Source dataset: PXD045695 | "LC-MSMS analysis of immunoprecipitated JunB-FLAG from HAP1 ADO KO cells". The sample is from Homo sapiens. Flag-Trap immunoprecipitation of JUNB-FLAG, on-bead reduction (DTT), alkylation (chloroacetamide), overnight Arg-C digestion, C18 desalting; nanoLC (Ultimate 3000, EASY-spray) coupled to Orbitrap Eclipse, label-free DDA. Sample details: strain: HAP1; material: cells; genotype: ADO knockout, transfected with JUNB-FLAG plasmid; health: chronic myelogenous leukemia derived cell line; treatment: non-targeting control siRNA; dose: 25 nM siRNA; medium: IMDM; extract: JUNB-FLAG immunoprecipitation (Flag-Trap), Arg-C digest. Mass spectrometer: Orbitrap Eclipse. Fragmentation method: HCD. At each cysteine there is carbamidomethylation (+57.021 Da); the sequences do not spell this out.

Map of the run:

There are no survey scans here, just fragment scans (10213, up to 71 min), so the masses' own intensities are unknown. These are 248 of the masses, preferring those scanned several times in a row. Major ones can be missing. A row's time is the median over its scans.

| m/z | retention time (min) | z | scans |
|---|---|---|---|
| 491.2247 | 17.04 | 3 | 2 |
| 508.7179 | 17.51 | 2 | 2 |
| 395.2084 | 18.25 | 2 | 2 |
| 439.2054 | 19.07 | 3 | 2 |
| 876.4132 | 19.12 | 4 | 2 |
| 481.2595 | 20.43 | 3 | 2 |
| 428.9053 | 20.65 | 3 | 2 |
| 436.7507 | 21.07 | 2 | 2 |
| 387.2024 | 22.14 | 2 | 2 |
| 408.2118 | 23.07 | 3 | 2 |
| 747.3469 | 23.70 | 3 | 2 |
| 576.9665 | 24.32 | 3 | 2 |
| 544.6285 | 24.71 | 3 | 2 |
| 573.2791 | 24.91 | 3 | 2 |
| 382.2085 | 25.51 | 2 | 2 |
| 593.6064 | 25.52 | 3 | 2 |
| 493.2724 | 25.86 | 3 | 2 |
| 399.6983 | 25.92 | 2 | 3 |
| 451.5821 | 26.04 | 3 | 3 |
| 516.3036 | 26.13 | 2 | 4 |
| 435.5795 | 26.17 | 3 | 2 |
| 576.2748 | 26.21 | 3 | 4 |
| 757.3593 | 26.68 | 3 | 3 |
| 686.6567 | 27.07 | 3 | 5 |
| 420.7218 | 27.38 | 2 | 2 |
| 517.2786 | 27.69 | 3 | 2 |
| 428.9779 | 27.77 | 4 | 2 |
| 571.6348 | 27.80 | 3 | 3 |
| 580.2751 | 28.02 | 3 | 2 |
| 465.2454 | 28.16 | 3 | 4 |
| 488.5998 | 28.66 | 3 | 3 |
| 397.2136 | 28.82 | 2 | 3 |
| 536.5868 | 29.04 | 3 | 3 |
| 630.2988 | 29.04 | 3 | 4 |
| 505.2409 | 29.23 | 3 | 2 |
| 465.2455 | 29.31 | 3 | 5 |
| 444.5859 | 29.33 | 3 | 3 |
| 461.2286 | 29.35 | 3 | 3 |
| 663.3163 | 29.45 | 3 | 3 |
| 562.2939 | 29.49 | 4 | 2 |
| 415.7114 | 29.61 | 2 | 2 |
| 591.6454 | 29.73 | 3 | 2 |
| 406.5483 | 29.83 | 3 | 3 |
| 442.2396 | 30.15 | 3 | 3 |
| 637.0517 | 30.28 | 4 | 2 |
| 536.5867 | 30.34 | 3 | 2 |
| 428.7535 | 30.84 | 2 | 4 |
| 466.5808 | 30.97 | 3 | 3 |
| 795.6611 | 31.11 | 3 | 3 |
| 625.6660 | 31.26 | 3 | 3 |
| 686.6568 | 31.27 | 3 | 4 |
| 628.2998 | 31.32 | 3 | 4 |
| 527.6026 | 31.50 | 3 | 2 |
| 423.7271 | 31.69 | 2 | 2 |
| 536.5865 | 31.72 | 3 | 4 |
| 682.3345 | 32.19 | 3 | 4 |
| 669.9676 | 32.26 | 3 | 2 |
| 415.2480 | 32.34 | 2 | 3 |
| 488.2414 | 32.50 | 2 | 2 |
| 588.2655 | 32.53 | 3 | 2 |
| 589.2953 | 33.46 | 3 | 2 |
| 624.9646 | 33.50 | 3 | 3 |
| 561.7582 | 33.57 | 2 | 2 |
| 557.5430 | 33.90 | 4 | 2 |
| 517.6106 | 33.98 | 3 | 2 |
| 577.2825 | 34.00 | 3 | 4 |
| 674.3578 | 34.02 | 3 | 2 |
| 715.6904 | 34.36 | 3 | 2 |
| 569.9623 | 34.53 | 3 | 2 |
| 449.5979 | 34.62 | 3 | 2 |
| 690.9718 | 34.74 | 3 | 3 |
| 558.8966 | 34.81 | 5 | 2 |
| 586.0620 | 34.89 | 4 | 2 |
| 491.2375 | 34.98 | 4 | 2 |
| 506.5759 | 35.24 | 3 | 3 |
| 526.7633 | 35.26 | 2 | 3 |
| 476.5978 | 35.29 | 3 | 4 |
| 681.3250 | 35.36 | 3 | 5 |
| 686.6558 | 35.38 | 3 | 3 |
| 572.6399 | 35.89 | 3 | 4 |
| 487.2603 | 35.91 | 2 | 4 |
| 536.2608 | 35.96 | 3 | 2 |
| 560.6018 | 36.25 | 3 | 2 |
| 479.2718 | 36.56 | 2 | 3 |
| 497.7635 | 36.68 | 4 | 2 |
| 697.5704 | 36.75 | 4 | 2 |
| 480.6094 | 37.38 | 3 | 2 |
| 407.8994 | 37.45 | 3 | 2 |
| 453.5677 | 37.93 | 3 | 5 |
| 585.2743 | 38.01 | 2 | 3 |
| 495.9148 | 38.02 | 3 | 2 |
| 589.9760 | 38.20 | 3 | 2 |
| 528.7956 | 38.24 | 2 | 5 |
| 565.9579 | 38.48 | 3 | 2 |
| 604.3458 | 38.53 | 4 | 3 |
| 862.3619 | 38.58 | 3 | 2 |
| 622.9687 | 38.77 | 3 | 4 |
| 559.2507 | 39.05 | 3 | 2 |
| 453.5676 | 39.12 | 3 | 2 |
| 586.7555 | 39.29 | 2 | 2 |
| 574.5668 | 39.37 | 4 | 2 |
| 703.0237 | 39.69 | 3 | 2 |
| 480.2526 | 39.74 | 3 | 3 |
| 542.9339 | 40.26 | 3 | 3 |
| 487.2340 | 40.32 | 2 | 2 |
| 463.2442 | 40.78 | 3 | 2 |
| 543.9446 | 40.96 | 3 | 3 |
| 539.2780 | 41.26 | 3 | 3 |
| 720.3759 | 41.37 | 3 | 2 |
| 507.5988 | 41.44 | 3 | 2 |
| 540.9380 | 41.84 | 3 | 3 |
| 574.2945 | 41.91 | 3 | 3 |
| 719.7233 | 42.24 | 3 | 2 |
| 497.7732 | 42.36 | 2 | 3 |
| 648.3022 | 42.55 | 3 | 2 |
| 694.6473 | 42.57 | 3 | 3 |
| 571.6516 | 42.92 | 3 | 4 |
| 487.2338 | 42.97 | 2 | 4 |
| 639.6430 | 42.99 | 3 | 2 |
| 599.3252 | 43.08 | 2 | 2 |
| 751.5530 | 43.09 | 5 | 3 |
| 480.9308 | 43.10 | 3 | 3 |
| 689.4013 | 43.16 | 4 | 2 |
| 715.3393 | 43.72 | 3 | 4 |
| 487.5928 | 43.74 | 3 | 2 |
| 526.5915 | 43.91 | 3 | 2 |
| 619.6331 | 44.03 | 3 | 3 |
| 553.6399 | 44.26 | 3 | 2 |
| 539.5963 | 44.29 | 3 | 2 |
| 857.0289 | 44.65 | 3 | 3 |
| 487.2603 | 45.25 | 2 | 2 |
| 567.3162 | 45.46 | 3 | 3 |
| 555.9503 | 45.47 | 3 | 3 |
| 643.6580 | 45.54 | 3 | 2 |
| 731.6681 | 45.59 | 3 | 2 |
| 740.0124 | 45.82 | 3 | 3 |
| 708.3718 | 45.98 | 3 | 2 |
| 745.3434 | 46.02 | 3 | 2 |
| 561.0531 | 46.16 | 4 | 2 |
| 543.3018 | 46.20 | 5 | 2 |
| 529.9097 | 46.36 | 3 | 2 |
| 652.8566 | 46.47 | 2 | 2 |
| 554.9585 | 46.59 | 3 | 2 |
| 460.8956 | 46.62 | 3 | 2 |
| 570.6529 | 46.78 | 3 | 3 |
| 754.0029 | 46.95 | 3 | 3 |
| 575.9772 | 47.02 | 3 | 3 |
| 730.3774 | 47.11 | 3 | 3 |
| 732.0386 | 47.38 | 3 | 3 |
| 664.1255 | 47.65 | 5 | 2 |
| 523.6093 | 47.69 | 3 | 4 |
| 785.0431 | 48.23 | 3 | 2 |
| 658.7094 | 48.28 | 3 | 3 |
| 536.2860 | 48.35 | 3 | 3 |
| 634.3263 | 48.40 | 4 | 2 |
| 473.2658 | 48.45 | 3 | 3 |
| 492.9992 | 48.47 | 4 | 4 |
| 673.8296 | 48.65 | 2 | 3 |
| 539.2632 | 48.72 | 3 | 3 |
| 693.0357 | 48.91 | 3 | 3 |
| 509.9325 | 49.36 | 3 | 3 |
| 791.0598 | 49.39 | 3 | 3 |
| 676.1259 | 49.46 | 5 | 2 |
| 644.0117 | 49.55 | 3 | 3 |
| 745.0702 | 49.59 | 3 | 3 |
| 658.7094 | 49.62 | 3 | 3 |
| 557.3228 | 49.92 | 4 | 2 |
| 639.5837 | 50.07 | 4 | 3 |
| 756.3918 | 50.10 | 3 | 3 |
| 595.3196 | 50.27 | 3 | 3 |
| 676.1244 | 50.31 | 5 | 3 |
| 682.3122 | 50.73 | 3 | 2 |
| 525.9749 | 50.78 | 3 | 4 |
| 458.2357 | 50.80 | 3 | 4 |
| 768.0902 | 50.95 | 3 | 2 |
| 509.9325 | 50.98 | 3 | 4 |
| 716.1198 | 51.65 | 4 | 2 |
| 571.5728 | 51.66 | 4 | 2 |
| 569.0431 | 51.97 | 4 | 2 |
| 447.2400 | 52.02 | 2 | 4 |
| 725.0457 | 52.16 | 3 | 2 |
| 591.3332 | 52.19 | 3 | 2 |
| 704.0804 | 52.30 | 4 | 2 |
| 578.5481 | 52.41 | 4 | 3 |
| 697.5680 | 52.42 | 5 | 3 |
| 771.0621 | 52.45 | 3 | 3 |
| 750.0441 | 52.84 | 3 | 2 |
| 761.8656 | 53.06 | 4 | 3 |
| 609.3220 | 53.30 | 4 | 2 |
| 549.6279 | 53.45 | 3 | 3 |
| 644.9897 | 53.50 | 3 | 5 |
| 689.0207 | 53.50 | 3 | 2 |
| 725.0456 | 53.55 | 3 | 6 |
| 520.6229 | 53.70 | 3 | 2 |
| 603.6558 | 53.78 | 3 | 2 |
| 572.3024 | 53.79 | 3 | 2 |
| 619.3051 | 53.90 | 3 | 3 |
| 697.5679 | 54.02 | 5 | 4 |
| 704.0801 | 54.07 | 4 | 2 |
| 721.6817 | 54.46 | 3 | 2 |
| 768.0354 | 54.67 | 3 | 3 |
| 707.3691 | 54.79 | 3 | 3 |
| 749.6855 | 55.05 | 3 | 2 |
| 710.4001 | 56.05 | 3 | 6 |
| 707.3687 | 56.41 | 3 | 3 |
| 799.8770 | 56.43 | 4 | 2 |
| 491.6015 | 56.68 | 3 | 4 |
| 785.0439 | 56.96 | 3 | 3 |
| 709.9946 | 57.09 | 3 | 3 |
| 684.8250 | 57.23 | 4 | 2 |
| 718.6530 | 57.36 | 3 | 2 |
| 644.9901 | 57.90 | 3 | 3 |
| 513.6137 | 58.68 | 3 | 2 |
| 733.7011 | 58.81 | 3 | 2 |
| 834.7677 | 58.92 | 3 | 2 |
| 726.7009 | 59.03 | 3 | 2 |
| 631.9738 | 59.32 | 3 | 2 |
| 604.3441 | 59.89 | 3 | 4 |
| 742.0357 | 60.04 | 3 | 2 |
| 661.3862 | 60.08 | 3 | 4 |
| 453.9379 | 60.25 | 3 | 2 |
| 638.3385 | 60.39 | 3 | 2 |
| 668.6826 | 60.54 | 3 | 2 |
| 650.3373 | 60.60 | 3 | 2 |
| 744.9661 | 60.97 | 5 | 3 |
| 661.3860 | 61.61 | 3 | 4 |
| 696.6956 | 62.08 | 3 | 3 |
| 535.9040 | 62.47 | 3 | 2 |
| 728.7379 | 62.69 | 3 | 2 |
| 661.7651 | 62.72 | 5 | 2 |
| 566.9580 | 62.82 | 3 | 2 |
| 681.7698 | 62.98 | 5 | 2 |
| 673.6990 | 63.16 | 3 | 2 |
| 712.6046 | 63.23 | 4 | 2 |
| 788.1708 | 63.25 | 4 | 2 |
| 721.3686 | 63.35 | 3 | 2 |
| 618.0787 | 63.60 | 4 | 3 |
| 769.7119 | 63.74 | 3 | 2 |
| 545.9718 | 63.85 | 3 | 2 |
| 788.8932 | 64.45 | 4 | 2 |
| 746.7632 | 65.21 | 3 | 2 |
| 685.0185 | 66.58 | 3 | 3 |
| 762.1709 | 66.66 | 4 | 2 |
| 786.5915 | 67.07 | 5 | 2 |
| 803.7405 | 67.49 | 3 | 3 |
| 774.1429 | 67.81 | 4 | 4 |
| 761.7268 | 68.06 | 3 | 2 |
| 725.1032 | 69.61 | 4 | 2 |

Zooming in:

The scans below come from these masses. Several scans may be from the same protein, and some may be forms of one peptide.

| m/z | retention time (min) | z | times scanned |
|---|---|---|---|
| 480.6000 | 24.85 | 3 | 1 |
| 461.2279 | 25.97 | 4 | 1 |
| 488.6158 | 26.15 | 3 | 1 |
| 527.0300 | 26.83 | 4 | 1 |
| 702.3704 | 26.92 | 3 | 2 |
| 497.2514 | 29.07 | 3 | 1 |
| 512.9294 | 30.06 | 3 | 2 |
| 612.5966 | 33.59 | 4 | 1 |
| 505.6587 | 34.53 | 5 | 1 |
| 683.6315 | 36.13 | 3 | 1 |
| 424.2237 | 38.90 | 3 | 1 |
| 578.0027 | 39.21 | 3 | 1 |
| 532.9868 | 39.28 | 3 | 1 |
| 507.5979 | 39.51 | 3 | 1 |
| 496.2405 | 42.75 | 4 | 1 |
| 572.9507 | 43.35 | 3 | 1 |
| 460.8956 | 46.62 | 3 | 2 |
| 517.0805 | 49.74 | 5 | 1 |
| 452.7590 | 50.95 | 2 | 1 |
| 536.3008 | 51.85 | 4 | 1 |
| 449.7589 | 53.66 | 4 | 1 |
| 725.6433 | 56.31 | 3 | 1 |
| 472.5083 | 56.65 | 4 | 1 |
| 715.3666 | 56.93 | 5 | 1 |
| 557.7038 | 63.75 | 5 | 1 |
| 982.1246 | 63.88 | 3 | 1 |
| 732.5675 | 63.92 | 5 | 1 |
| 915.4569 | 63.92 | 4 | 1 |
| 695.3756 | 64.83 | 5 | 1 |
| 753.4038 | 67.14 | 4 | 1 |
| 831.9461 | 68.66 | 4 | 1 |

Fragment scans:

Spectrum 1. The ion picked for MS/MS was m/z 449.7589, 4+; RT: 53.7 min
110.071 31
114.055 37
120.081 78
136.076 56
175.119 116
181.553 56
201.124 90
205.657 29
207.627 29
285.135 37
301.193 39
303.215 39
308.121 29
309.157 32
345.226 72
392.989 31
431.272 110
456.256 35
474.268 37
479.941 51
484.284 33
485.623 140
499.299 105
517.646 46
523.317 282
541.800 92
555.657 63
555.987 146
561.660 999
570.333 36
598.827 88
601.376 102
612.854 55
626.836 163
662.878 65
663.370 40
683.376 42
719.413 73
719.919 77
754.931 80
Peak labels: y14^3 = 561.660; y13^3 = 523.317; b11^2 = 626.836; y12^3 = 485.623; y1 = 175.119; y3 = 431.272; y5 = 601.376; y12-17^2 13C = 719.919; y12-17^2 = 719.413; y11-17^2 = 662.878; b12^2 = 683.376; y5^2 = 301.193; y2 = 303.215; b1 = 114.055; y3-17^2 = 207.627
Matches:
- (+42.01)-ADIIARLREDGIQKR (firm)
Source protein: AH receptor-interacting protein (AIP, O00170)

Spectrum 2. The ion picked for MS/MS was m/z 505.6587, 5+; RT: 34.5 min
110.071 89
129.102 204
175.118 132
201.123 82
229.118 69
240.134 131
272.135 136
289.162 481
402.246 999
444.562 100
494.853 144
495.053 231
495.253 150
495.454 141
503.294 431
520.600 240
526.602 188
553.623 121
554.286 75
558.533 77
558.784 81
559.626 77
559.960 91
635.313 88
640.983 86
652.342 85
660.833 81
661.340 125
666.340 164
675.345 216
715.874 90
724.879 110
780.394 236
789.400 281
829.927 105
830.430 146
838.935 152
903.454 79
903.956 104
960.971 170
Peak labels: y3 = 402.246; y2 = 289.162; y4 = 503.294; b13^2 = 789.400; b13-18^2 = 780.394; b11^2 = 675.345; b13^3 = 526.602; b16^2 = 960.971; b11-18^2 = 666.340; b14^2 = 838.935; b14-18^2 13C = 830.430; y2-17 = 272.135; y1 = 175.118; b2-18 = 240.134; b12^2 = 724.879; b14-18^2 = 829.927; b15^2 13C = 903.956; b14^3 13C = 559.960; b12-18^2 = 715.874; imm H = 110.071; b16^3 = 640.983; int. DL-28 = 201.123; b15^2 = 903.454; b14^3 = 559.626; int. DL = 229.118
Matches:
- EKLQRDLEAEHVEVEDTTLNR (firm)
Source protein: BolA-like protein 2 (BOLA2, Q9H3K6)

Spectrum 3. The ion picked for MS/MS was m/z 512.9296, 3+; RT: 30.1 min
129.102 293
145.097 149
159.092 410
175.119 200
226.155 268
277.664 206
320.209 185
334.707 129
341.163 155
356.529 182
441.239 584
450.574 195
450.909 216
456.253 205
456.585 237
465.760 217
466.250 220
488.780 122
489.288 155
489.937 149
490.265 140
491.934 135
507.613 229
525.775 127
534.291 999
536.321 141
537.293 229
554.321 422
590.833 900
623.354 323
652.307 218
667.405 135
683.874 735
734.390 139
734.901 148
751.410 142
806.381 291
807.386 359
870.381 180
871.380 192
Peak labels: b3 = 441.239; b4 = 554.321; y7-64 = 806.381; b4-17 = 537.293; y5 = 652.307; b4^2 = 277.664; y1 = 175.119; y7 13C = 871.380; y7 = 870.381; b5 = 667.405
Matches:
- RFHLIAM(+15.99)DAYQR (firm)
Source protein: Protein FRA10AC1 (FRA10AC1, Q70Z53)

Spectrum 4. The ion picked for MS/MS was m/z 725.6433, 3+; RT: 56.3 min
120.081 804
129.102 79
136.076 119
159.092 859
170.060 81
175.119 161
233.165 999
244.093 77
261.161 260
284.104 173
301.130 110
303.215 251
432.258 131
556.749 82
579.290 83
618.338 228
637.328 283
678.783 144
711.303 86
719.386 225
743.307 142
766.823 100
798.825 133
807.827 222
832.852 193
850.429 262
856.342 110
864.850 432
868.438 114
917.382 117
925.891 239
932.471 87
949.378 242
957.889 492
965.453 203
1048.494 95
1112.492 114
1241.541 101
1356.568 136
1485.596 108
Peak labels: a2 = 233.165; imm W = 159.092; imm F = 120.081; y14^2 = 957.889; y13^2 = 864.850; y6 = 850.429; b2 = 261.161; y2 = 303.215; y14-17^2 = 949.378; y14-64^2 = 925.891; y4 = 618.338; y5 = 719.386; y12^2 = 807.827; y7 = 965.453; y13-64^2 = 832.852; y1 = 175.119; y10^2 = 678.783; y11^2 = 743.307; y10 = 1356.568; y12-18^2 = 798.825; y3 = 432.258; y8 = 1112.492; int. WN = 301.130; y13-17^2 = 856.342; y11 = 1485.596; y9 = 1241.541; y8-64 = 1048.494; y11-64^2 = 711.303; y8^2 = 556.749; int. NE = 244.093
Matches:
- FLWNEEDEM(+15.99)DMTWEKR (firm)
Source protein: Protein FRA10AC1 (FRA10AC1, Q70Z53)

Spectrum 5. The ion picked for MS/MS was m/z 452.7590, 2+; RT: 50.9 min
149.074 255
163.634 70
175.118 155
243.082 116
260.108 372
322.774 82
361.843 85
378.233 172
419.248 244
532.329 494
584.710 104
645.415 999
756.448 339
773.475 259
Peak labels: y5 = 645.415; y4 = 532.329; b2 = 260.108; y6-17 = 756.448; y6 = 773.475; y3 = 419.248; y1 = 175.118; b2-17 = 243.082
Matches:
- MQILMIR (firm)
Source protein: Vascular endothelial growth factor B (VEGFB, P49765)

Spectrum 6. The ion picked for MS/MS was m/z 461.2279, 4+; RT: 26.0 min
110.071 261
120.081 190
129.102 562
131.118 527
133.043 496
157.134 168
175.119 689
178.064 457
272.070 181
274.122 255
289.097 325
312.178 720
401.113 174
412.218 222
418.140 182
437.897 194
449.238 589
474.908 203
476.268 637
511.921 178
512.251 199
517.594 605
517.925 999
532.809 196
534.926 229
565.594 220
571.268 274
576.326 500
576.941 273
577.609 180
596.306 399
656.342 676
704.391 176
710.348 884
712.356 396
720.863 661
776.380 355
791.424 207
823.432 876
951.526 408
Peak labels: y5 = 710.348; y6 = 823.432; y2 = 312.178; y1 = 175.119; y10^2 = 656.342; y11^2 = 720.863; y7^2 = 476.268; y3 = 449.238; y9^2 = 576.326; imm C(cam) = 133.043; y7 = 951.526; y4 = 596.306; y11-17^2 = 712.356; y12-17^2 = 776.380; int. CQ = 289.097; y13^3 = 576.941; imm H = 110.071; b2 = 274.122; y6^2 = 412.218; y8^2 = 532.809; y10^3 = 437.897; imm F = 120.081; int. CQE = 418.140
Matches:
- LCQECSIKLNFHHR (firm)
Source protein: Protein FRA10AC1 (FRA10AC1, Q70Z53)

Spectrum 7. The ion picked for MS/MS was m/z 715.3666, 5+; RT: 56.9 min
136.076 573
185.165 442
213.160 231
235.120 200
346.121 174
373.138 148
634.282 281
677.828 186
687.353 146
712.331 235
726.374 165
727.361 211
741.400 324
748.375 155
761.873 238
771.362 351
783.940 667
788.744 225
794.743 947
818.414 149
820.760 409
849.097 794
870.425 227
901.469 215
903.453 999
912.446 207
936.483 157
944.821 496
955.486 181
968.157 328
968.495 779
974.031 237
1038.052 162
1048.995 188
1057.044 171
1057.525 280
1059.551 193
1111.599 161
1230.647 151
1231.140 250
Peak labels: y24^3 13C = 968.495; a2 = 185.165; y20^3 = 820.760; y24^3 = 968.157; y8 = 1057.525; y20^2 13C = 1231.140; b2 = 213.160; y22^3 = 901.469; y17^2 = 1057.044; y20^2 = 1230.647
Matches:
- LVNACLAEELPHIHAFEQKTLTPDQWARER (tentative)
Source protein: BolA-like protein 2 (BOLA2, Q9H3K6), if the peptide is right

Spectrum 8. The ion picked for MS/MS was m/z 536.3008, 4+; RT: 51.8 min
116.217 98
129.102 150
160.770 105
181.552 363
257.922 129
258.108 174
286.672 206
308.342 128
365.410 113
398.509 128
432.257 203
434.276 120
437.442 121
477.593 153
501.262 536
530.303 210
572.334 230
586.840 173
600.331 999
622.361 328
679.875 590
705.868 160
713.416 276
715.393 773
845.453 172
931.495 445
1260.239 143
Peak labels: b5 = 600.331; y13^2 = 715.393; y12^2 = 679.875; b4 = 501.262; y8 = 931.495; y11^2 = 622.361; b6 = 713.416; a5 = 572.334; y9^2 = 530.303; y3 = 432.257; int. ADA = 258.108; y10^2 = 586.840
Matches:
- VRMNVLADALKSINNAEKR (firm)
Source protein: Small ribosomal subunit protein uS8 (RPS15A, P62244)

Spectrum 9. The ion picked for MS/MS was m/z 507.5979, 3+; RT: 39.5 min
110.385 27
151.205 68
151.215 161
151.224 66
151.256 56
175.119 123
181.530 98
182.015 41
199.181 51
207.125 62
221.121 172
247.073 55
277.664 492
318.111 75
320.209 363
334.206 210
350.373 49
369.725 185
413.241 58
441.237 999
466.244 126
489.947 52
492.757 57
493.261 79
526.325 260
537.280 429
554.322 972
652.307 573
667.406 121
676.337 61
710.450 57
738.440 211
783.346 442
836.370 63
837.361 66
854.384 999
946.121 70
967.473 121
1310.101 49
Compared with scan 3, this peptide measures about 16.00 Da lighter. Shared peaks include scan 3's b3, b4, b4^2, b5, y1 and y5. Shifted by that mass: scan 3's y7 to 854.384.
Peak labels: y7 = 854.384; b3 = 441.237; b4 = 554.322; y5 = 652.307; b4^2 = 277.664; y6 = 783.346; y4 = 537.280; a4 = 526.325; b6 = 738.440; b5^2 = 334.206; b6^2 = 369.725; b3^2 = 221.121; y3 = 466.244; y1 = 175.119; y8 = 967.473; b5 = 667.406; int. AMD = 318.111; y7-17 = 837.361; y7-18 = 836.370; a3 = 413.241; b8^2 = 492.757; a6 = 710.450; int. MD = 247.073
Matches:
- RFHLIAMDAYQR (firm)
Source protein: Protein FRA10AC1 (FRA10AC1, Q70Z53)

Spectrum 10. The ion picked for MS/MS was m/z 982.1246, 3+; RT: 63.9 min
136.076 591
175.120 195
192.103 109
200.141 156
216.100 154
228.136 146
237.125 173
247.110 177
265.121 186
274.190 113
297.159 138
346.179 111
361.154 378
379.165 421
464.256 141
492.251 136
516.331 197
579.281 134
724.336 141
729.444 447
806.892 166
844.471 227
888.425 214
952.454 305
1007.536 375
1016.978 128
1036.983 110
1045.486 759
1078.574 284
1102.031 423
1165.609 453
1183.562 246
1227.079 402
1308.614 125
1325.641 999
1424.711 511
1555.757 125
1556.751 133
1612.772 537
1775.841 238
Peak labels: y11 = 1325.641; y19^2 = 1045.486; imm Y = 136.076; y14 = 1612.772; y12 = 1424.711; y10 = 1165.609; y6 = 729.444; y20^2 = 1102.031; b3 = 379.165; y22^2 = 1227.079; b3-18 = 361.154; y8 = 1007.536; y17^2 = 952.454; y9 = 1078.574; y21^2 = 1183.562; y15 = 1775.841; y7 = 844.471; y15^2 = 888.425; y4 = 516.331; y1 = 175.120; b2 = 265.121; b2-18 = 247.110; a2 = 237.125; y14^2 = 806.892; int. NL-28 = 200.141; int. TN = 216.100; int. NL = 228.136; b6-18 = 724.336; a4 = 464.256; b4 = 492.251; b5 = 579.281; y13 13C = 1556.751; y18^2 = 1016.978; y11-17 = 1308.614; y13 = 1555.757; y2 = 274.190
Matches:
- YTNLSYIGEGAYGMVCSAYDNVNKVR (firm)
Source protein: Mitogen-activated protein kinase 1 (MAPK1, P28482)

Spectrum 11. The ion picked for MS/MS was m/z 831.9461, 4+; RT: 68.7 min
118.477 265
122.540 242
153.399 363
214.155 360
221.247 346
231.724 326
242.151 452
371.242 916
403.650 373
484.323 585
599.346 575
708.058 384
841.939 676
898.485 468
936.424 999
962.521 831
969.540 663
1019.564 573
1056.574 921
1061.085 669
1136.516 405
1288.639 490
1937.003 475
Peak labels: y9 = 1056.574; y3 = 371.242; b17^2 = 962.521; b15^2 = 841.939; b19-17^2 = 1061.085; y8 = 969.540; y4 = 484.323; y5 = 599.346; y11 = 1288.639; b16^2 = 898.485; b2 = 242.151; a2 = 214.155
Matches:
- QLNEAHKSLNFVSTLLQITMSEQLDLPVR (good)
Source protein: Importin-7 (IPO7, O95373)

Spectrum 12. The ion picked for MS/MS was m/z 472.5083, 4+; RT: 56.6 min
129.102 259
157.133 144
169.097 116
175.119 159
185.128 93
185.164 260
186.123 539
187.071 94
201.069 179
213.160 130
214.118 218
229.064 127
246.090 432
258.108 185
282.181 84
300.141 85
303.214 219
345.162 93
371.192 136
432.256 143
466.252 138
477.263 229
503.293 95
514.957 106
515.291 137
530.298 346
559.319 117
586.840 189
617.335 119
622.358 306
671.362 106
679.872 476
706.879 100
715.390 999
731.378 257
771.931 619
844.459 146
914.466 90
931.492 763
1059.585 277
Compared with scan 8, the neutral mass is about 255.17 Da lighter. Recurring here: that scan's y3, y8, y9^2, y10^2, y11^2, y12^2 and y13^2. Moved by the same mass: that scan's b4 to 246.090 (b2 here), b5 to 345.162 (b3 here).
Peak labels: y13^2 = 715.390; y8 = 931.492; y14^2 = 771.931; int. NV-28 = 186.123; y12^2 = 679.872; b2 = 246.090; y9^2 = 530.298; y11^2 = 622.358; y9 = 1059.585; int. VL-28 = 185.164; y6 = 731.378; y13^3 = 477.263; y2 = 303.214; int. NV = 214.118; y10^2 = 586.840; int. ADA = 258.108; y1 = 175.119; y7 = 844.459; int. LA-28 = 157.133; y3 = 432.256; y8^2 = 466.252; y14^3 13C = 515.291; int. LADA = 371.192; int. VL = 213.160; b2-17 = 229.064; y5 = 617.335; y12-17^2 = 671.362; y14^3 = 514.957; y13-17^2 = 706.879; y4 = 503.293; int. AD = 187.071; int. LA = 185.128; b3 = 345.162; y8-17 = 914.466
Matches:
- MNVLADALKSINNAEKR (firm)
Source protein: Small ribosomal subunit protein uS8 (RPS15A, P62244)

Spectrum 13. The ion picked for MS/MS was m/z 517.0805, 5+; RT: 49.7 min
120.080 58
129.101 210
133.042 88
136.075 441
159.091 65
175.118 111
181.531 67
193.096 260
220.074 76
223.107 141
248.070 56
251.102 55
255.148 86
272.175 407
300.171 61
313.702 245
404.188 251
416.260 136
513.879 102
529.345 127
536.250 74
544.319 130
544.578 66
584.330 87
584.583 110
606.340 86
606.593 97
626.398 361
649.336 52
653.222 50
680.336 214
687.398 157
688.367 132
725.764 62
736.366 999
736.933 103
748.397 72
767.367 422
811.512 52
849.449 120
Peak labels: y5 = 626.398; y5^2 = 313.702; y12^2 = 687.398; y3 = 416.260; y9^2 = 544.319; y4 = 529.345; y1 = 175.118; y13^2 = 736.933; a1 = 133.042; a2 = 220.074; imm F = 120.080; b2 = 248.070; y7 = 811.512
Matches:
- CSCSFRVLVVSAKFEGKPLLQR (good)
Source protein: BolA-like protein 2 (BOLA2, Q9H3K6)

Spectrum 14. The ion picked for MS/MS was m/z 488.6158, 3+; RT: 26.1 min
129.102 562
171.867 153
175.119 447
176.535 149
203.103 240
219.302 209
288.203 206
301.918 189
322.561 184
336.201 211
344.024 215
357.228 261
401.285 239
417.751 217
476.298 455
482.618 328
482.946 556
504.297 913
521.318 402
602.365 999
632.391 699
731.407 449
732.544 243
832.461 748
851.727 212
Peak labels: y5 = 602.365; b4 = 504.297; y7 = 832.461; b5 = 632.391; parent-17^3 = 482.946; a4 = 476.298; y6 = 731.407; y1 = 175.119; parent-18^3 = 482.618; b3 = 357.228; y3 = 401.285; y2 = 288.203
Matches:
- RTVFKTENSILR (firm)
Source protein: CTP synthase 2 (CTPS2, Q9NRF8)

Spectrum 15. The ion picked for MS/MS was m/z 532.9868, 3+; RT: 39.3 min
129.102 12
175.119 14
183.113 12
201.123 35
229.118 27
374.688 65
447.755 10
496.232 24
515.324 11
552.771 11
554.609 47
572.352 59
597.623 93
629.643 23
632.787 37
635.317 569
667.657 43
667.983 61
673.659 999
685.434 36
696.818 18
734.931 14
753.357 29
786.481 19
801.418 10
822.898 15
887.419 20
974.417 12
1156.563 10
Peak labels: y5 = 572.352; y6 = 685.434; y7 = 786.481; y13^2 = 734.931; y1 = 175.119; y4 = 515.324; b8-18^2 = 447.755
Matches:
- KPQSKELTLGNLLR (good)
Source protein: Protein FAM83D (FAM83D, Q9H4H8)

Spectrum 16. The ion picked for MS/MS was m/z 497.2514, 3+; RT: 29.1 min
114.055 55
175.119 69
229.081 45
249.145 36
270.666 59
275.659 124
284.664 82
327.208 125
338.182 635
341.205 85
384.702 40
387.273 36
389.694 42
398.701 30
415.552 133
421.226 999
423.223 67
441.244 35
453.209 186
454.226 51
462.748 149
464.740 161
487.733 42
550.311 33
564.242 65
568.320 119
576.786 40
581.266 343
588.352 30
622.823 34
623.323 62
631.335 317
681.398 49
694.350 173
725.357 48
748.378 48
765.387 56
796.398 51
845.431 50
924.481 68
Peak labels: y10^3 = 421.226; y2 = 338.182; y4 = 581.266; y10^2 = 631.335; y3 = 453.209; y5 = 694.350; int. PRDKA = 568.320; y1 = 175.119; y4-17 = 564.242; y6 = 765.387; b1 = 114.055; b7 = 796.398; int. PRDKAL = 681.398; b6 = 725.357; b2 = 229.081; b7-18^2 = 389.694; b10^2 = 576.786; y10-17^2 = 622.823; b7^2 = 398.701
Matches:
- (+42.01)-ADPRDKALQDYR (firm)
Source protein: 26S proteasome regulatory subunit 10B (PSMC6, P62333)

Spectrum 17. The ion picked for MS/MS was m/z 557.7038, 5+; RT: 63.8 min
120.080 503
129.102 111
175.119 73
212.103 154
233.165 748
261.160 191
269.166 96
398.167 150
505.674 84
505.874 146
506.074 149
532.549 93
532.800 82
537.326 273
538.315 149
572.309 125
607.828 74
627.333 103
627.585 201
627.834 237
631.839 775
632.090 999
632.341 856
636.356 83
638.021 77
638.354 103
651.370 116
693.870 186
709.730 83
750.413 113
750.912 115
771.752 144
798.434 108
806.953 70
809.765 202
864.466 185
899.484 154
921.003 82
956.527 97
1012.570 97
Peak labels: a2 = 233.165; imm F = 120.080; y4 = 537.326; y21^3 = 809.765; b2 = 261.160; y11^2 = 693.870; y14^2 = 864.466; y7 = 899.484; int. PN = 212.103; int. PNAD = 398.167; y22^5 13C2 = 506.074; y22^5 13C = 505.874; y20^3 = 771.752; y9^2 = 572.309; y5 = 651.370; y12^2 13C = 750.912; y12^2 = 750.413; y6 = 798.434; y16^3 13C = 638.354; y16^2 = 956.527; y8 = 1012.570; y4^2 = 269.166; y22^5 = 505.674; y18^3 = 709.730; y10^2 = 636.356; y15^2 = 921.003; y16^3 = 638.021; y1 = 175.119; y13^2 = 806.953
Matches:
- LFPNADSKALDLLDKMLTFNPHKR (firm)
Source protein: Mitogen-activated protein kinase 1 (MAPK1, P28482)

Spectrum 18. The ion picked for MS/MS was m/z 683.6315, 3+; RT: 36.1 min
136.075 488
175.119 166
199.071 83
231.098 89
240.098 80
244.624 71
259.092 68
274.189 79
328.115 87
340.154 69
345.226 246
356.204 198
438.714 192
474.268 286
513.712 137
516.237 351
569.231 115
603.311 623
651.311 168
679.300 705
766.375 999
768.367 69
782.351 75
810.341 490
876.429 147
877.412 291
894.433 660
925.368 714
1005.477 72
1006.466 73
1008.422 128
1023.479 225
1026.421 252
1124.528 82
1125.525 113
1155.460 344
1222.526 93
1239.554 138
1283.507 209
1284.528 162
Peak labels: y6 = 766.375; b7 = 925.368; b5 = 679.300; y7 = 894.433; y5 = 603.311; b6 = 810.341; imm Y = 136.075; b4 = 516.237; b9 = 1155.460; y7-17 = 877.412; y4 = 474.268; b8 = 1026.421; y3 = 345.226; y8 = 1023.479; b10 = 1283.507; b3 = 356.204; y7-18^2 = 438.714; y1 = 175.119; y7-18 = 876.429; y10 = 1239.554; b8^2 = 513.712; b9-18^2 = 569.231; y9 13C = 1125.525; y10-17 = 1222.526; int. TE = 231.098; y9 = 1124.528; y2 = 274.189; a6 = 782.351; b5^2 = 340.154; int. EE = 259.092
Matches:
- RAQCYMDTEQYEEAVR (firm)
Source protein: DnaJ homolog subfamily C member 7 (DNAJC7, Q99615)

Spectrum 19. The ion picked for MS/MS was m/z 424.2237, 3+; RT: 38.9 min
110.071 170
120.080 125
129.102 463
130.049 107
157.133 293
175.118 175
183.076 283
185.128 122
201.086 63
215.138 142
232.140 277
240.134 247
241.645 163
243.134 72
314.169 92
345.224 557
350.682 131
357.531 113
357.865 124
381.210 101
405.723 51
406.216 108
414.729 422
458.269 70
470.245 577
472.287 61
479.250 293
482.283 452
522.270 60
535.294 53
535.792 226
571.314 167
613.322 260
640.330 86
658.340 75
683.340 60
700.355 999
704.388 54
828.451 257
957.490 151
Peak labels: y6 = 700.355; y8-18^2 = 470.245; y3 = 345.224; y4 = 482.283; y7^2 = 414.729; int. AL-28 = 157.133; y8^2 = 479.250; b2-18 = 183.076; y2 = 232.140; y5 = 613.322; y7 = 828.451; y9^2 = 535.792; y1 = 175.118; imm H = 110.071; b5 = 571.314; y4^2 = 241.645; y8 = 957.490; int. LE-28 = 215.138; y6^2 = 350.682; y9^3 13C = 357.865; int. AL = 185.128; y9^3 = 357.531; y7-17^2 = 406.216; b1 = 130.049; y10^3 = 381.210; b3 = 314.169; b6-18 = 640.330; b6 = 658.340; int. LE = 243.134; b2 = 201.086; y7-18^2 = 405.723
Matches:
- (+42.01)-SALEKSMHLGR (firm)
Source protein: Protein phosphatase methylesterase 1 (PPME1, Q9Y570)

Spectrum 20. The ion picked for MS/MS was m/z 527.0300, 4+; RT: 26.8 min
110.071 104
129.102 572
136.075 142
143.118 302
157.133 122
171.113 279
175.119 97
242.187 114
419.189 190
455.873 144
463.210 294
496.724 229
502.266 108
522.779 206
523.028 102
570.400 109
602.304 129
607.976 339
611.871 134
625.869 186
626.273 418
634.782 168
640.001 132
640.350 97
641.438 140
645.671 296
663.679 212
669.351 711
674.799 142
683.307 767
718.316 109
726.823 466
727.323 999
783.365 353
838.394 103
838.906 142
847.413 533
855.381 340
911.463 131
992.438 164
Peak labels: y5 = 727.323; y10^2 = 683.307; y16^3 = 669.351; y13^2 = 847.413; y11^2 = 726.823; y4 = 626.273; y12^2 = 783.365; y6 = 855.381; y14^3 = 607.976; a2 = 143.118; y15^3 = 645.671; y3 = 463.210; b2 = 171.113; y7^2 = 496.724; parent-17^4 = 522.779; y6-18^2 = 419.189; b11^2 = 625.869; y9^2 = 634.782; y7 = 992.438; y10^3 = 455.873; y10-17^2 = 674.799; imm Y = 136.075; y13-17^2 = 838.906; y14^2 = 911.463; int. IK = 242.187; y11-17^2 = 718.316; y16^4 = 502.266; imm H = 110.071; parent-17^4 13C = 523.028; y1 = 175.119
Matches:
- VAIKKISPFEHQTYCQR (firm)
Source protein: Mitogen-activated protein kinase 1 (MAPK1, P28482) (or a close relative)

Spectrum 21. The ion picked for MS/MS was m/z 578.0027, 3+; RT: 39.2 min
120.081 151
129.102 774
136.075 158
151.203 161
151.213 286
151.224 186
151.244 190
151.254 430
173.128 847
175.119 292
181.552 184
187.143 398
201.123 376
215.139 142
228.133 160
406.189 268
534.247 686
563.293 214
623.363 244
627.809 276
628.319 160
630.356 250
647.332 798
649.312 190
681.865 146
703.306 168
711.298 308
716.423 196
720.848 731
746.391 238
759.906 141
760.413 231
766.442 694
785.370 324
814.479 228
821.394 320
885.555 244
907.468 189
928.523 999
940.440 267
Peak labels: a2 = 173.128; y5 = 647.332; y13^2 = 766.442; y4 = 534.247; b2 = 201.123; y1 = 175.119; y3 = 406.189; y10^2 = 623.363; y6 = 760.413; y14-17^2 = 814.479; imm F = 120.081
Matches:
- SLTGKPKLFIIQACR (firm)
Source protein: Caspase-3 (CASP3, P42574)

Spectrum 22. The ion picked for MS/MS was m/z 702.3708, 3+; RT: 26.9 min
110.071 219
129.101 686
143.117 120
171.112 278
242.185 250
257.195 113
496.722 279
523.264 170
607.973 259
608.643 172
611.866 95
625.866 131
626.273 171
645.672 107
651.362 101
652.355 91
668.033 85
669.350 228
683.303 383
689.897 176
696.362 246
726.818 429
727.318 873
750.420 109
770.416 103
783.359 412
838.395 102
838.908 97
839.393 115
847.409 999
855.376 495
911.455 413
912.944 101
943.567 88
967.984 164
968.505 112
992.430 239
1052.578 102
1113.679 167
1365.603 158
Same neutral mass as scan 20, at another charge and at about the same time. The peaks in common include scan 20's y10^2, y11^2, y12^2, y13^2, y14^2, y14^3, y15^3 and y16^3.
Peak labels: y13^2 = 847.409; y5 = 727.318; y6 = 855.376; y11^2 = 726.818; y14^2 = 911.455; y12^2 = 783.359; y10^2 = 683.303; y7^2 = 496.722; b2 = 171.112; y14^3 = 607.973; int. IK = 242.185; parent-18^3 = 696.362; y7 = 992.430; y16^3 = 669.350; imm H = 110.071; b12^2 = 689.897; y4 = 626.273; y10 = 1365.603; b11^2 = 625.866; a2 = 143.117; int. KK = 257.195; y15^3 = 645.672; y13-18^2 = 838.395
Matches:
- VAIKKISPFEHQTYCQR (firm)
Source protein: Mitogen-activated protein kinase 1 (MAPK1, P28482) (or a close relative)

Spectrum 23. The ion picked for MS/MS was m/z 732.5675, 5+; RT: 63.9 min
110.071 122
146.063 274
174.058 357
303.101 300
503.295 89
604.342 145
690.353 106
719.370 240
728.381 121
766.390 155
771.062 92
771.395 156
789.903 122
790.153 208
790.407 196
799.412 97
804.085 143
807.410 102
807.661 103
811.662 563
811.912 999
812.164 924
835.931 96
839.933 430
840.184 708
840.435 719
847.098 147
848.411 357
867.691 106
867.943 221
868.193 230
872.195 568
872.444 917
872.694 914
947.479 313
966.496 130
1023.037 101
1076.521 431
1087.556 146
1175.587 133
Peak labels: y9 = 1076.521; y7 = 848.411; b1 = 174.058; y8 = 947.479; b2 = 303.101; a1 = 146.063; y6 = 719.370; y5 = 604.342; y10 = 1175.587; imm H = 110.071; y4 = 503.295
Matches:
- (+42.01)-MELSAEYLREKLQRDLEAEHVEVEDTTLNR (good)
Source protein: BolA-like protein 2 (BOLA2, Q9H3K6)

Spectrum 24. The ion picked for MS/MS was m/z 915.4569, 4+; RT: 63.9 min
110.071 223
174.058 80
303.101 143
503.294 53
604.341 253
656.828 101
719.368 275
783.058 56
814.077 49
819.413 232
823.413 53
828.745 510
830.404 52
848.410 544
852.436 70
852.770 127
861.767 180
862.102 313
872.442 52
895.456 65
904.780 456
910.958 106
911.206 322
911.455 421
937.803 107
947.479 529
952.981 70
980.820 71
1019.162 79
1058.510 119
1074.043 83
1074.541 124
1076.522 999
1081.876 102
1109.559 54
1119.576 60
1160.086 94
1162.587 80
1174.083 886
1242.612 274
Same neutral mass as scan 23, in a different charge state and at about the same time. The peaks in common include that scan's b1, b2, y4, y5, y6, y7, y8 and y9.
Peak labels: y9 = 1076.522; b19^2 = 1174.083; y7 = 848.410; y8 = 947.479; b20^3 = 828.745; b22^3 = 904.780; parent-17^4 13C = 911.455; parent-17^4 = 911.206; b21^3 13C = 862.102; y6 = 719.368; b20^2 = 1242.612; y5 = 604.341; imm H = 110.071; b21^3 = 861.767; b2 = 303.101; b17^2 13C = 1074.541; y9-18 = 1058.510; b23^3 = 937.803; parent-18^4 = 910.958; y27^3 = 1081.876; y11^2 = 656.828; b17^2 = 1074.043; y29^3 = 1162.587; b1 = 174.058; b25^3 = 1019.162; b24^3 = 980.820; b15^2 = 952.981; y28^3 = 1119.576; b19^3 = 783.058; b18^2 = 1109.559; y4 = 503.294; y7-18 = 830.404
Matches:
- (+42.01)-MELSAEYLREKLQRDLEAEHVEVEDTTLNR (good)
Source protein: BolA-like protein 2 (BOLA2, Q9H3K6)

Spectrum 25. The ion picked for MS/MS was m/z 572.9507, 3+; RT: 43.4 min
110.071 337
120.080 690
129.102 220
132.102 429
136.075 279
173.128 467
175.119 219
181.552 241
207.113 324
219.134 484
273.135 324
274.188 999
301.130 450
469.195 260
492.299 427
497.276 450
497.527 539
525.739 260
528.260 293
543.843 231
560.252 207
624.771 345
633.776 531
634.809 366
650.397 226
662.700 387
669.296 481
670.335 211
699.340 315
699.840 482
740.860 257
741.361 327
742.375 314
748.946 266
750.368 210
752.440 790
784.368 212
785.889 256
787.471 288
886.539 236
Peak labels: y2 = 219.134; b11^2 13C = 699.840; b2 = 301.130; y1 = 132.102; b10^2 = 634.809; imm H = 110.071; b12-18^2 13C = 741.361; a2 = 273.135; b11^2 = 699.340; b4 = 528.260; imm Y = 136.075; b12-18^2 = 740.860; b13-18^2 = 784.368; y5-18 = 560.252
Matches:
- HYNIPVRVCEETSL (good)
Source protein: Ubiquitin thioesterase otulin (OTULIN, Q96BN8)

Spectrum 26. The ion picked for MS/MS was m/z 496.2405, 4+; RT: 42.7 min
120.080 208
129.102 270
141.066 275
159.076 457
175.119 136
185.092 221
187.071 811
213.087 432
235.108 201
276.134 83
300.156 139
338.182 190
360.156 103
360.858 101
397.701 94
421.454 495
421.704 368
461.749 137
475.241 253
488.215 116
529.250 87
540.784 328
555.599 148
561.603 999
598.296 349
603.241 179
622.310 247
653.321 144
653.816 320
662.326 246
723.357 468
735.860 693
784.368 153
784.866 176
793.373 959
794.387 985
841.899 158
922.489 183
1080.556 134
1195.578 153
Peak labels: y14^3 = 561.603; y6 = 794.387; y13^2 = 793.373; b2 = 187.071; y12^2 = 735.860; y14^4 = 421.454; y5 = 723.357; a2 = 159.076; int. PD = 213.087; y14^4 13C = 421.704; y10^2 = 598.296; y9^2 = 540.784; y11-17^2 = 653.816; y3 = 475.241; y4 = 622.310; y11^2 = 662.326; int. PD-28 = 185.092; imm F = 120.080; y2 = 338.182; y7 = 922.489; int. PDFQD = 603.241; y13-17^2 = 784.866; y14^2 = 841.899; y10 = 1195.578; y13-18^2 = 784.368; y11-18^2 = 653.321; b3 = 300.156; y7^2 = 461.749; y1 = 175.119; y9 = 1080.556; int. PDFQ = 488.215; int. PDF = 360.156; y9^3 = 360.858; y6^2 = 397.701; y13^3 = 529.250; int. FQ = 276.134
Matches:
- GELPDFQDGTKATFHYR (firm)
Source protein: AH receptor-interacting protein (AIP, O00170)

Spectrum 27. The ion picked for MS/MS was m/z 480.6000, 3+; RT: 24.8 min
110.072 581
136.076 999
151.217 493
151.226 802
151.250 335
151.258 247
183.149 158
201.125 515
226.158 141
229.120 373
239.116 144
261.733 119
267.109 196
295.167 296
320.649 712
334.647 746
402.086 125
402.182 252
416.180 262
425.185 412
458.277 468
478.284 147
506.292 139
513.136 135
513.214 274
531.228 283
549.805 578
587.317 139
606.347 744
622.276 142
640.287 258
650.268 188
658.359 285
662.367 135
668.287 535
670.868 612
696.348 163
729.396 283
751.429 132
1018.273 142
Peak labels: y12^2 = 606.347; y13^2 = 670.868; y11^2 = 549.805; a2 = 201.125; y4 = 458.277; b2 = 229.120; y6 = 658.359; y7 = 729.396; y5 = 587.317; y10^2 = 506.292
Matches:
- VELSGPKAAEPVSR (firm)
Source protein: Septin-9 (SEPTIN9, Q9UHD8)

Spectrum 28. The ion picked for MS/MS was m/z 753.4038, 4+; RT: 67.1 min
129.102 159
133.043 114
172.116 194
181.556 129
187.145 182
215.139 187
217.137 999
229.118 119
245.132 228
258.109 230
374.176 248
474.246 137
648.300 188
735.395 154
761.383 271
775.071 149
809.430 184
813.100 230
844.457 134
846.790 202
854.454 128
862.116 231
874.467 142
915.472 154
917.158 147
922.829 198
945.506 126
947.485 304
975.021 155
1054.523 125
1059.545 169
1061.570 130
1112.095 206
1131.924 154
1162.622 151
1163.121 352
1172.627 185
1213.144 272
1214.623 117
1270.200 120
Peak labels: a2 = 217.137; y20^2 13C = 1163.121; y21^2 = 1213.144; y6 = 761.383; b3 = 374.176; int. EQ = 258.109; b2 = 245.132; y19^2 = 1112.095; y22^3 = 846.790; y24^3 = 922.829; y5 = 648.300; int. LT = 215.139; y10 = 1172.627; int. LT-28 = 187.145; y9 = 1059.545; y20^2 = 1162.622; b24^3 = 917.158; y7 = 874.467; y18^2 = 1061.570; y8 = 945.506; int. EV = 229.118
Matches:
- MIEVLTTTDSQKLLHQLNALLEQESR (firm)
Source protein: Cyclin-G1 (CCNG1, P51959)

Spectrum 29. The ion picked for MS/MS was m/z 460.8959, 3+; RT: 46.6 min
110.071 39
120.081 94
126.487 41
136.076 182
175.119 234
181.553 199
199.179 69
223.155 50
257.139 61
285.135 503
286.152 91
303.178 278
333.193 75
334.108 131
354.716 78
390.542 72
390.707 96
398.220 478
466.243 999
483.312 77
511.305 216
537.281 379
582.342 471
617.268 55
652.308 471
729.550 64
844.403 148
Relative to scan 3, the neutral mass is about 156.10 Da lighter. Recurring here: that scan's y1 and y5. Moved by the same mass: that scan's b3 to 285.135 (b2 here), b4 to 398.220 (b3 here), b5 to 511.305 (b4 here).
Peak labels: y3 = 466.243; b2 = 285.135; b3 = 398.220; y5 = 652.308; b5 = 582.342; y4 = 537.281; y2 = 303.178; y1 = 175.119; b4 = 511.305; imm Y = 136.076; b7 = 844.403; int. AM(+15.99)D = 334.108; imm F = 120.081; y2-17 = 286.152; a4 = 483.312; a2 = 257.139; imm H = 110.071
Matches:
- FHLIAM(+15.99)DAYQR (firm)
Source protein: Protein FRA10AC1 (FRA10AC1, Q70Z53)

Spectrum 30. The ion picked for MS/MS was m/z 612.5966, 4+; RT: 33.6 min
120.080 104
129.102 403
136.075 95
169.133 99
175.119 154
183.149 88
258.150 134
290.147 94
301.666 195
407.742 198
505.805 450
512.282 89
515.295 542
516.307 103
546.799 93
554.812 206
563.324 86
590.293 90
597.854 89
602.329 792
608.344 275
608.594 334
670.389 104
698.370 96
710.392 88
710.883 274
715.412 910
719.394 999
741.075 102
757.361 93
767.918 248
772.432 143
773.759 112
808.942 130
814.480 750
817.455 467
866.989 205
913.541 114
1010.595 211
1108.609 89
Peak labels: y11^2 = 719.394; b10^2 = 505.805; parent-17^4 13C = 608.594; parent-17^4 = 608.344; b10 = 1010.595; y1 = 175.119; b14^2 = 772.432; y19^3 = 773.759; imm F = 120.080; b7 = 670.389; y17^3 = 698.370
Matches:
- AGLLMALARLCFLLGRLCSRR (good)
Source protein: SH3 domain and tetratricopeptide repeat-containing protein 1 (SH3TC1, Q8TE82)

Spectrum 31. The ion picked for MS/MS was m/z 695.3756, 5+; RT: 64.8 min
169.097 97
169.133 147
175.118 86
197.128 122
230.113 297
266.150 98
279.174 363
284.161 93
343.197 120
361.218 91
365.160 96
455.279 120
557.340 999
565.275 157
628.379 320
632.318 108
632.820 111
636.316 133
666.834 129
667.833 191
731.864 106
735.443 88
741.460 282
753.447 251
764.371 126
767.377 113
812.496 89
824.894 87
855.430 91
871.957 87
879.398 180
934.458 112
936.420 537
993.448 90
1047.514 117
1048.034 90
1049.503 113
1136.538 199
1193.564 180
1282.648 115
Peak labels: y5 = 557.340; y5^2 = 279.174; y6 = 628.379; y7 = 741.460; b13^2 = 667.833; int. PV-28 = 169.133; int. PV = 197.128; y9^2 = 455.279; b24^2 = 1282.648; b15^2 = 767.377; b12^2 13C = 632.820; b12^2 = 632.318; b14^2 = 731.864; b2-17 = 169.097; y3 = 361.218; b24^3 = 855.430; y8 = 812.496; b16^2 = 824.894; y1 = 175.118
Matches:
- GKAHAAVWNAQEAQADFAKVLELDPALAPVVSR (good)
Source protein: AH receptor-interacting protein (AIP, O00170)

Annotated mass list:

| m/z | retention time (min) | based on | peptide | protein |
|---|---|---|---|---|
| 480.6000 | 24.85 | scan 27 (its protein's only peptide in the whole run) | VELSGPKAAEPVSR | SEPTIN9 (rests on one peptide) |
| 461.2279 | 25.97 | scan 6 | LCQECSIKLNFHHR | FRA10AC1 |
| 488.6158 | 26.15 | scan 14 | RTVFKTENSILR | CTPS2 |
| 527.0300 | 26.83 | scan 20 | VAIKKISPFEHQTYCQR | MAPK1 (or a close relative) |
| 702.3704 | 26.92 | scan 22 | VAIKKISPFEHQTYCQR | MAPK1 (or a close relative) |
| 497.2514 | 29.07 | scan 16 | (+42.01)-ADPRDKALQDYR | PSMC6 |
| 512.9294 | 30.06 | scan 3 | RFHLIAM(+15.99)DAYQR | FRA10AC1 |
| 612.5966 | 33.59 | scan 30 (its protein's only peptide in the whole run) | AGLLMALARLCFLLGRLCSRR | SH3TC1 (rests on one peptide) |
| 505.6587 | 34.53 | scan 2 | EKLQRDLEAEHVEVEDTTLNR | BOLA2 |
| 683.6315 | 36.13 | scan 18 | RAQCYMDTEQYEEAVR | DNAJC7 |
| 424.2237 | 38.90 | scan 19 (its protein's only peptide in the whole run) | (+42.01)-SALEKSMHLGR | PPME1 (rests on one peptide) |
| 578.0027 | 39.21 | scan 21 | SLTGKPKLFIIQACR | CASP3 |
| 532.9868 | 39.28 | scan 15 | KPQSKELTLGNLLR | FAM83D |
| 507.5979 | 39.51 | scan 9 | RFHLIAMDAYQR | FRA10AC1 |
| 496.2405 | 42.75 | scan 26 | GELPDFQDGTKATFHYR | AIP |
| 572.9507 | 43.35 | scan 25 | HYNIPVRVCEETSL | OTULIN |
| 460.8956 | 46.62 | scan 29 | FHLIAM(+15.99)DAYQR | FRA10AC1 |
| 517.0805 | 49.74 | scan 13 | CSCSFRVLVVSAKFEGKPLLQR | BOLA2 |
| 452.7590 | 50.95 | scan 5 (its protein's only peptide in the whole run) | MQILMIR | VEGFB (rests on one peptide) |
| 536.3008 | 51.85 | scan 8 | VRMNVLADALKSINNAEKR | RPS15A |
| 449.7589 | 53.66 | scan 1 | (+42.01)-ADIIARLREDGIQKR | AIP |
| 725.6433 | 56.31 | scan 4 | FLWNEEDEM(+15.99)DMTWEKR | FRA10AC1 |
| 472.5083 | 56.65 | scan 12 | MNVLADALKSINNAEKR | RPS15A |
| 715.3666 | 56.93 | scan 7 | LVNACLAEELPHIHAFEQKTLTPDQWARER (uncertain) | BOLA2, if the peptide is right |
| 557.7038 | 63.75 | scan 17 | LFPNADSKALDLLDKMLTFNPHKR | MAPK1 |
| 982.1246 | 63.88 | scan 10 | YTNLSYIGEGAYGMVCSAYDNVNKVR | MAPK1 |
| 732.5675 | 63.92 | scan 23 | (+42.01)-MELSAEYLREKLQRDLEAEHVEVEDTTLNR | BOLA2 |
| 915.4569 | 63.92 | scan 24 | (+42.01)-MELSAEYLREKLQRDLEAEHVEVEDTTLNR | BOLA2 |
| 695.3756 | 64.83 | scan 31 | GKAHAAVWNAQEAQADFAKVLELDPALAPVVSR | AIP |
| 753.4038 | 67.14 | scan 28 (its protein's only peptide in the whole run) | MIEVLTTTDSQKLLHQLNALLEQESR | CCNG1 (rests on one peptide) |
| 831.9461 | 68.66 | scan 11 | QLNEAHKSLNFVSTLLQITMSEQLDLPVR | IPO7 |

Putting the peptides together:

- Scans 1, 26 and 31: 3 peptides of AH receptor-interacting protein (AIP, O00170). These scans cover residues 2-16, 23-39 and 272-304 of its 330 residues.
- Scans 2, 13, 23 and 24: 3 peptides of BolA-like protein 2 (BOLA2, Q9H3K6). These scans cover residues 1-52 of its 86 residues. Scan 7 may belong here too.
- Scans 3, 4, 6, 9 and 29: 4 peptides of Protein FRA10AC1 (FRA10AC1, Q70Z53). These scans cover residues 65-76, 115-130 and 210-223 of its 315 residues.
- Scans 8 and 12: 2 peptides of Small ribosomal subunit protein uS8 (RPS15A, P62244). These scans cover residues 2-20 of its 130 residues.
- Scans 10, 17, 20 and 22: 3 peptides of Mitogen-activated protein kinase 1 (MAPK1, P28482). These scans cover residues 25-67 and 278-301 of its 360 residues. 1 of the peptides could also come from a close relative.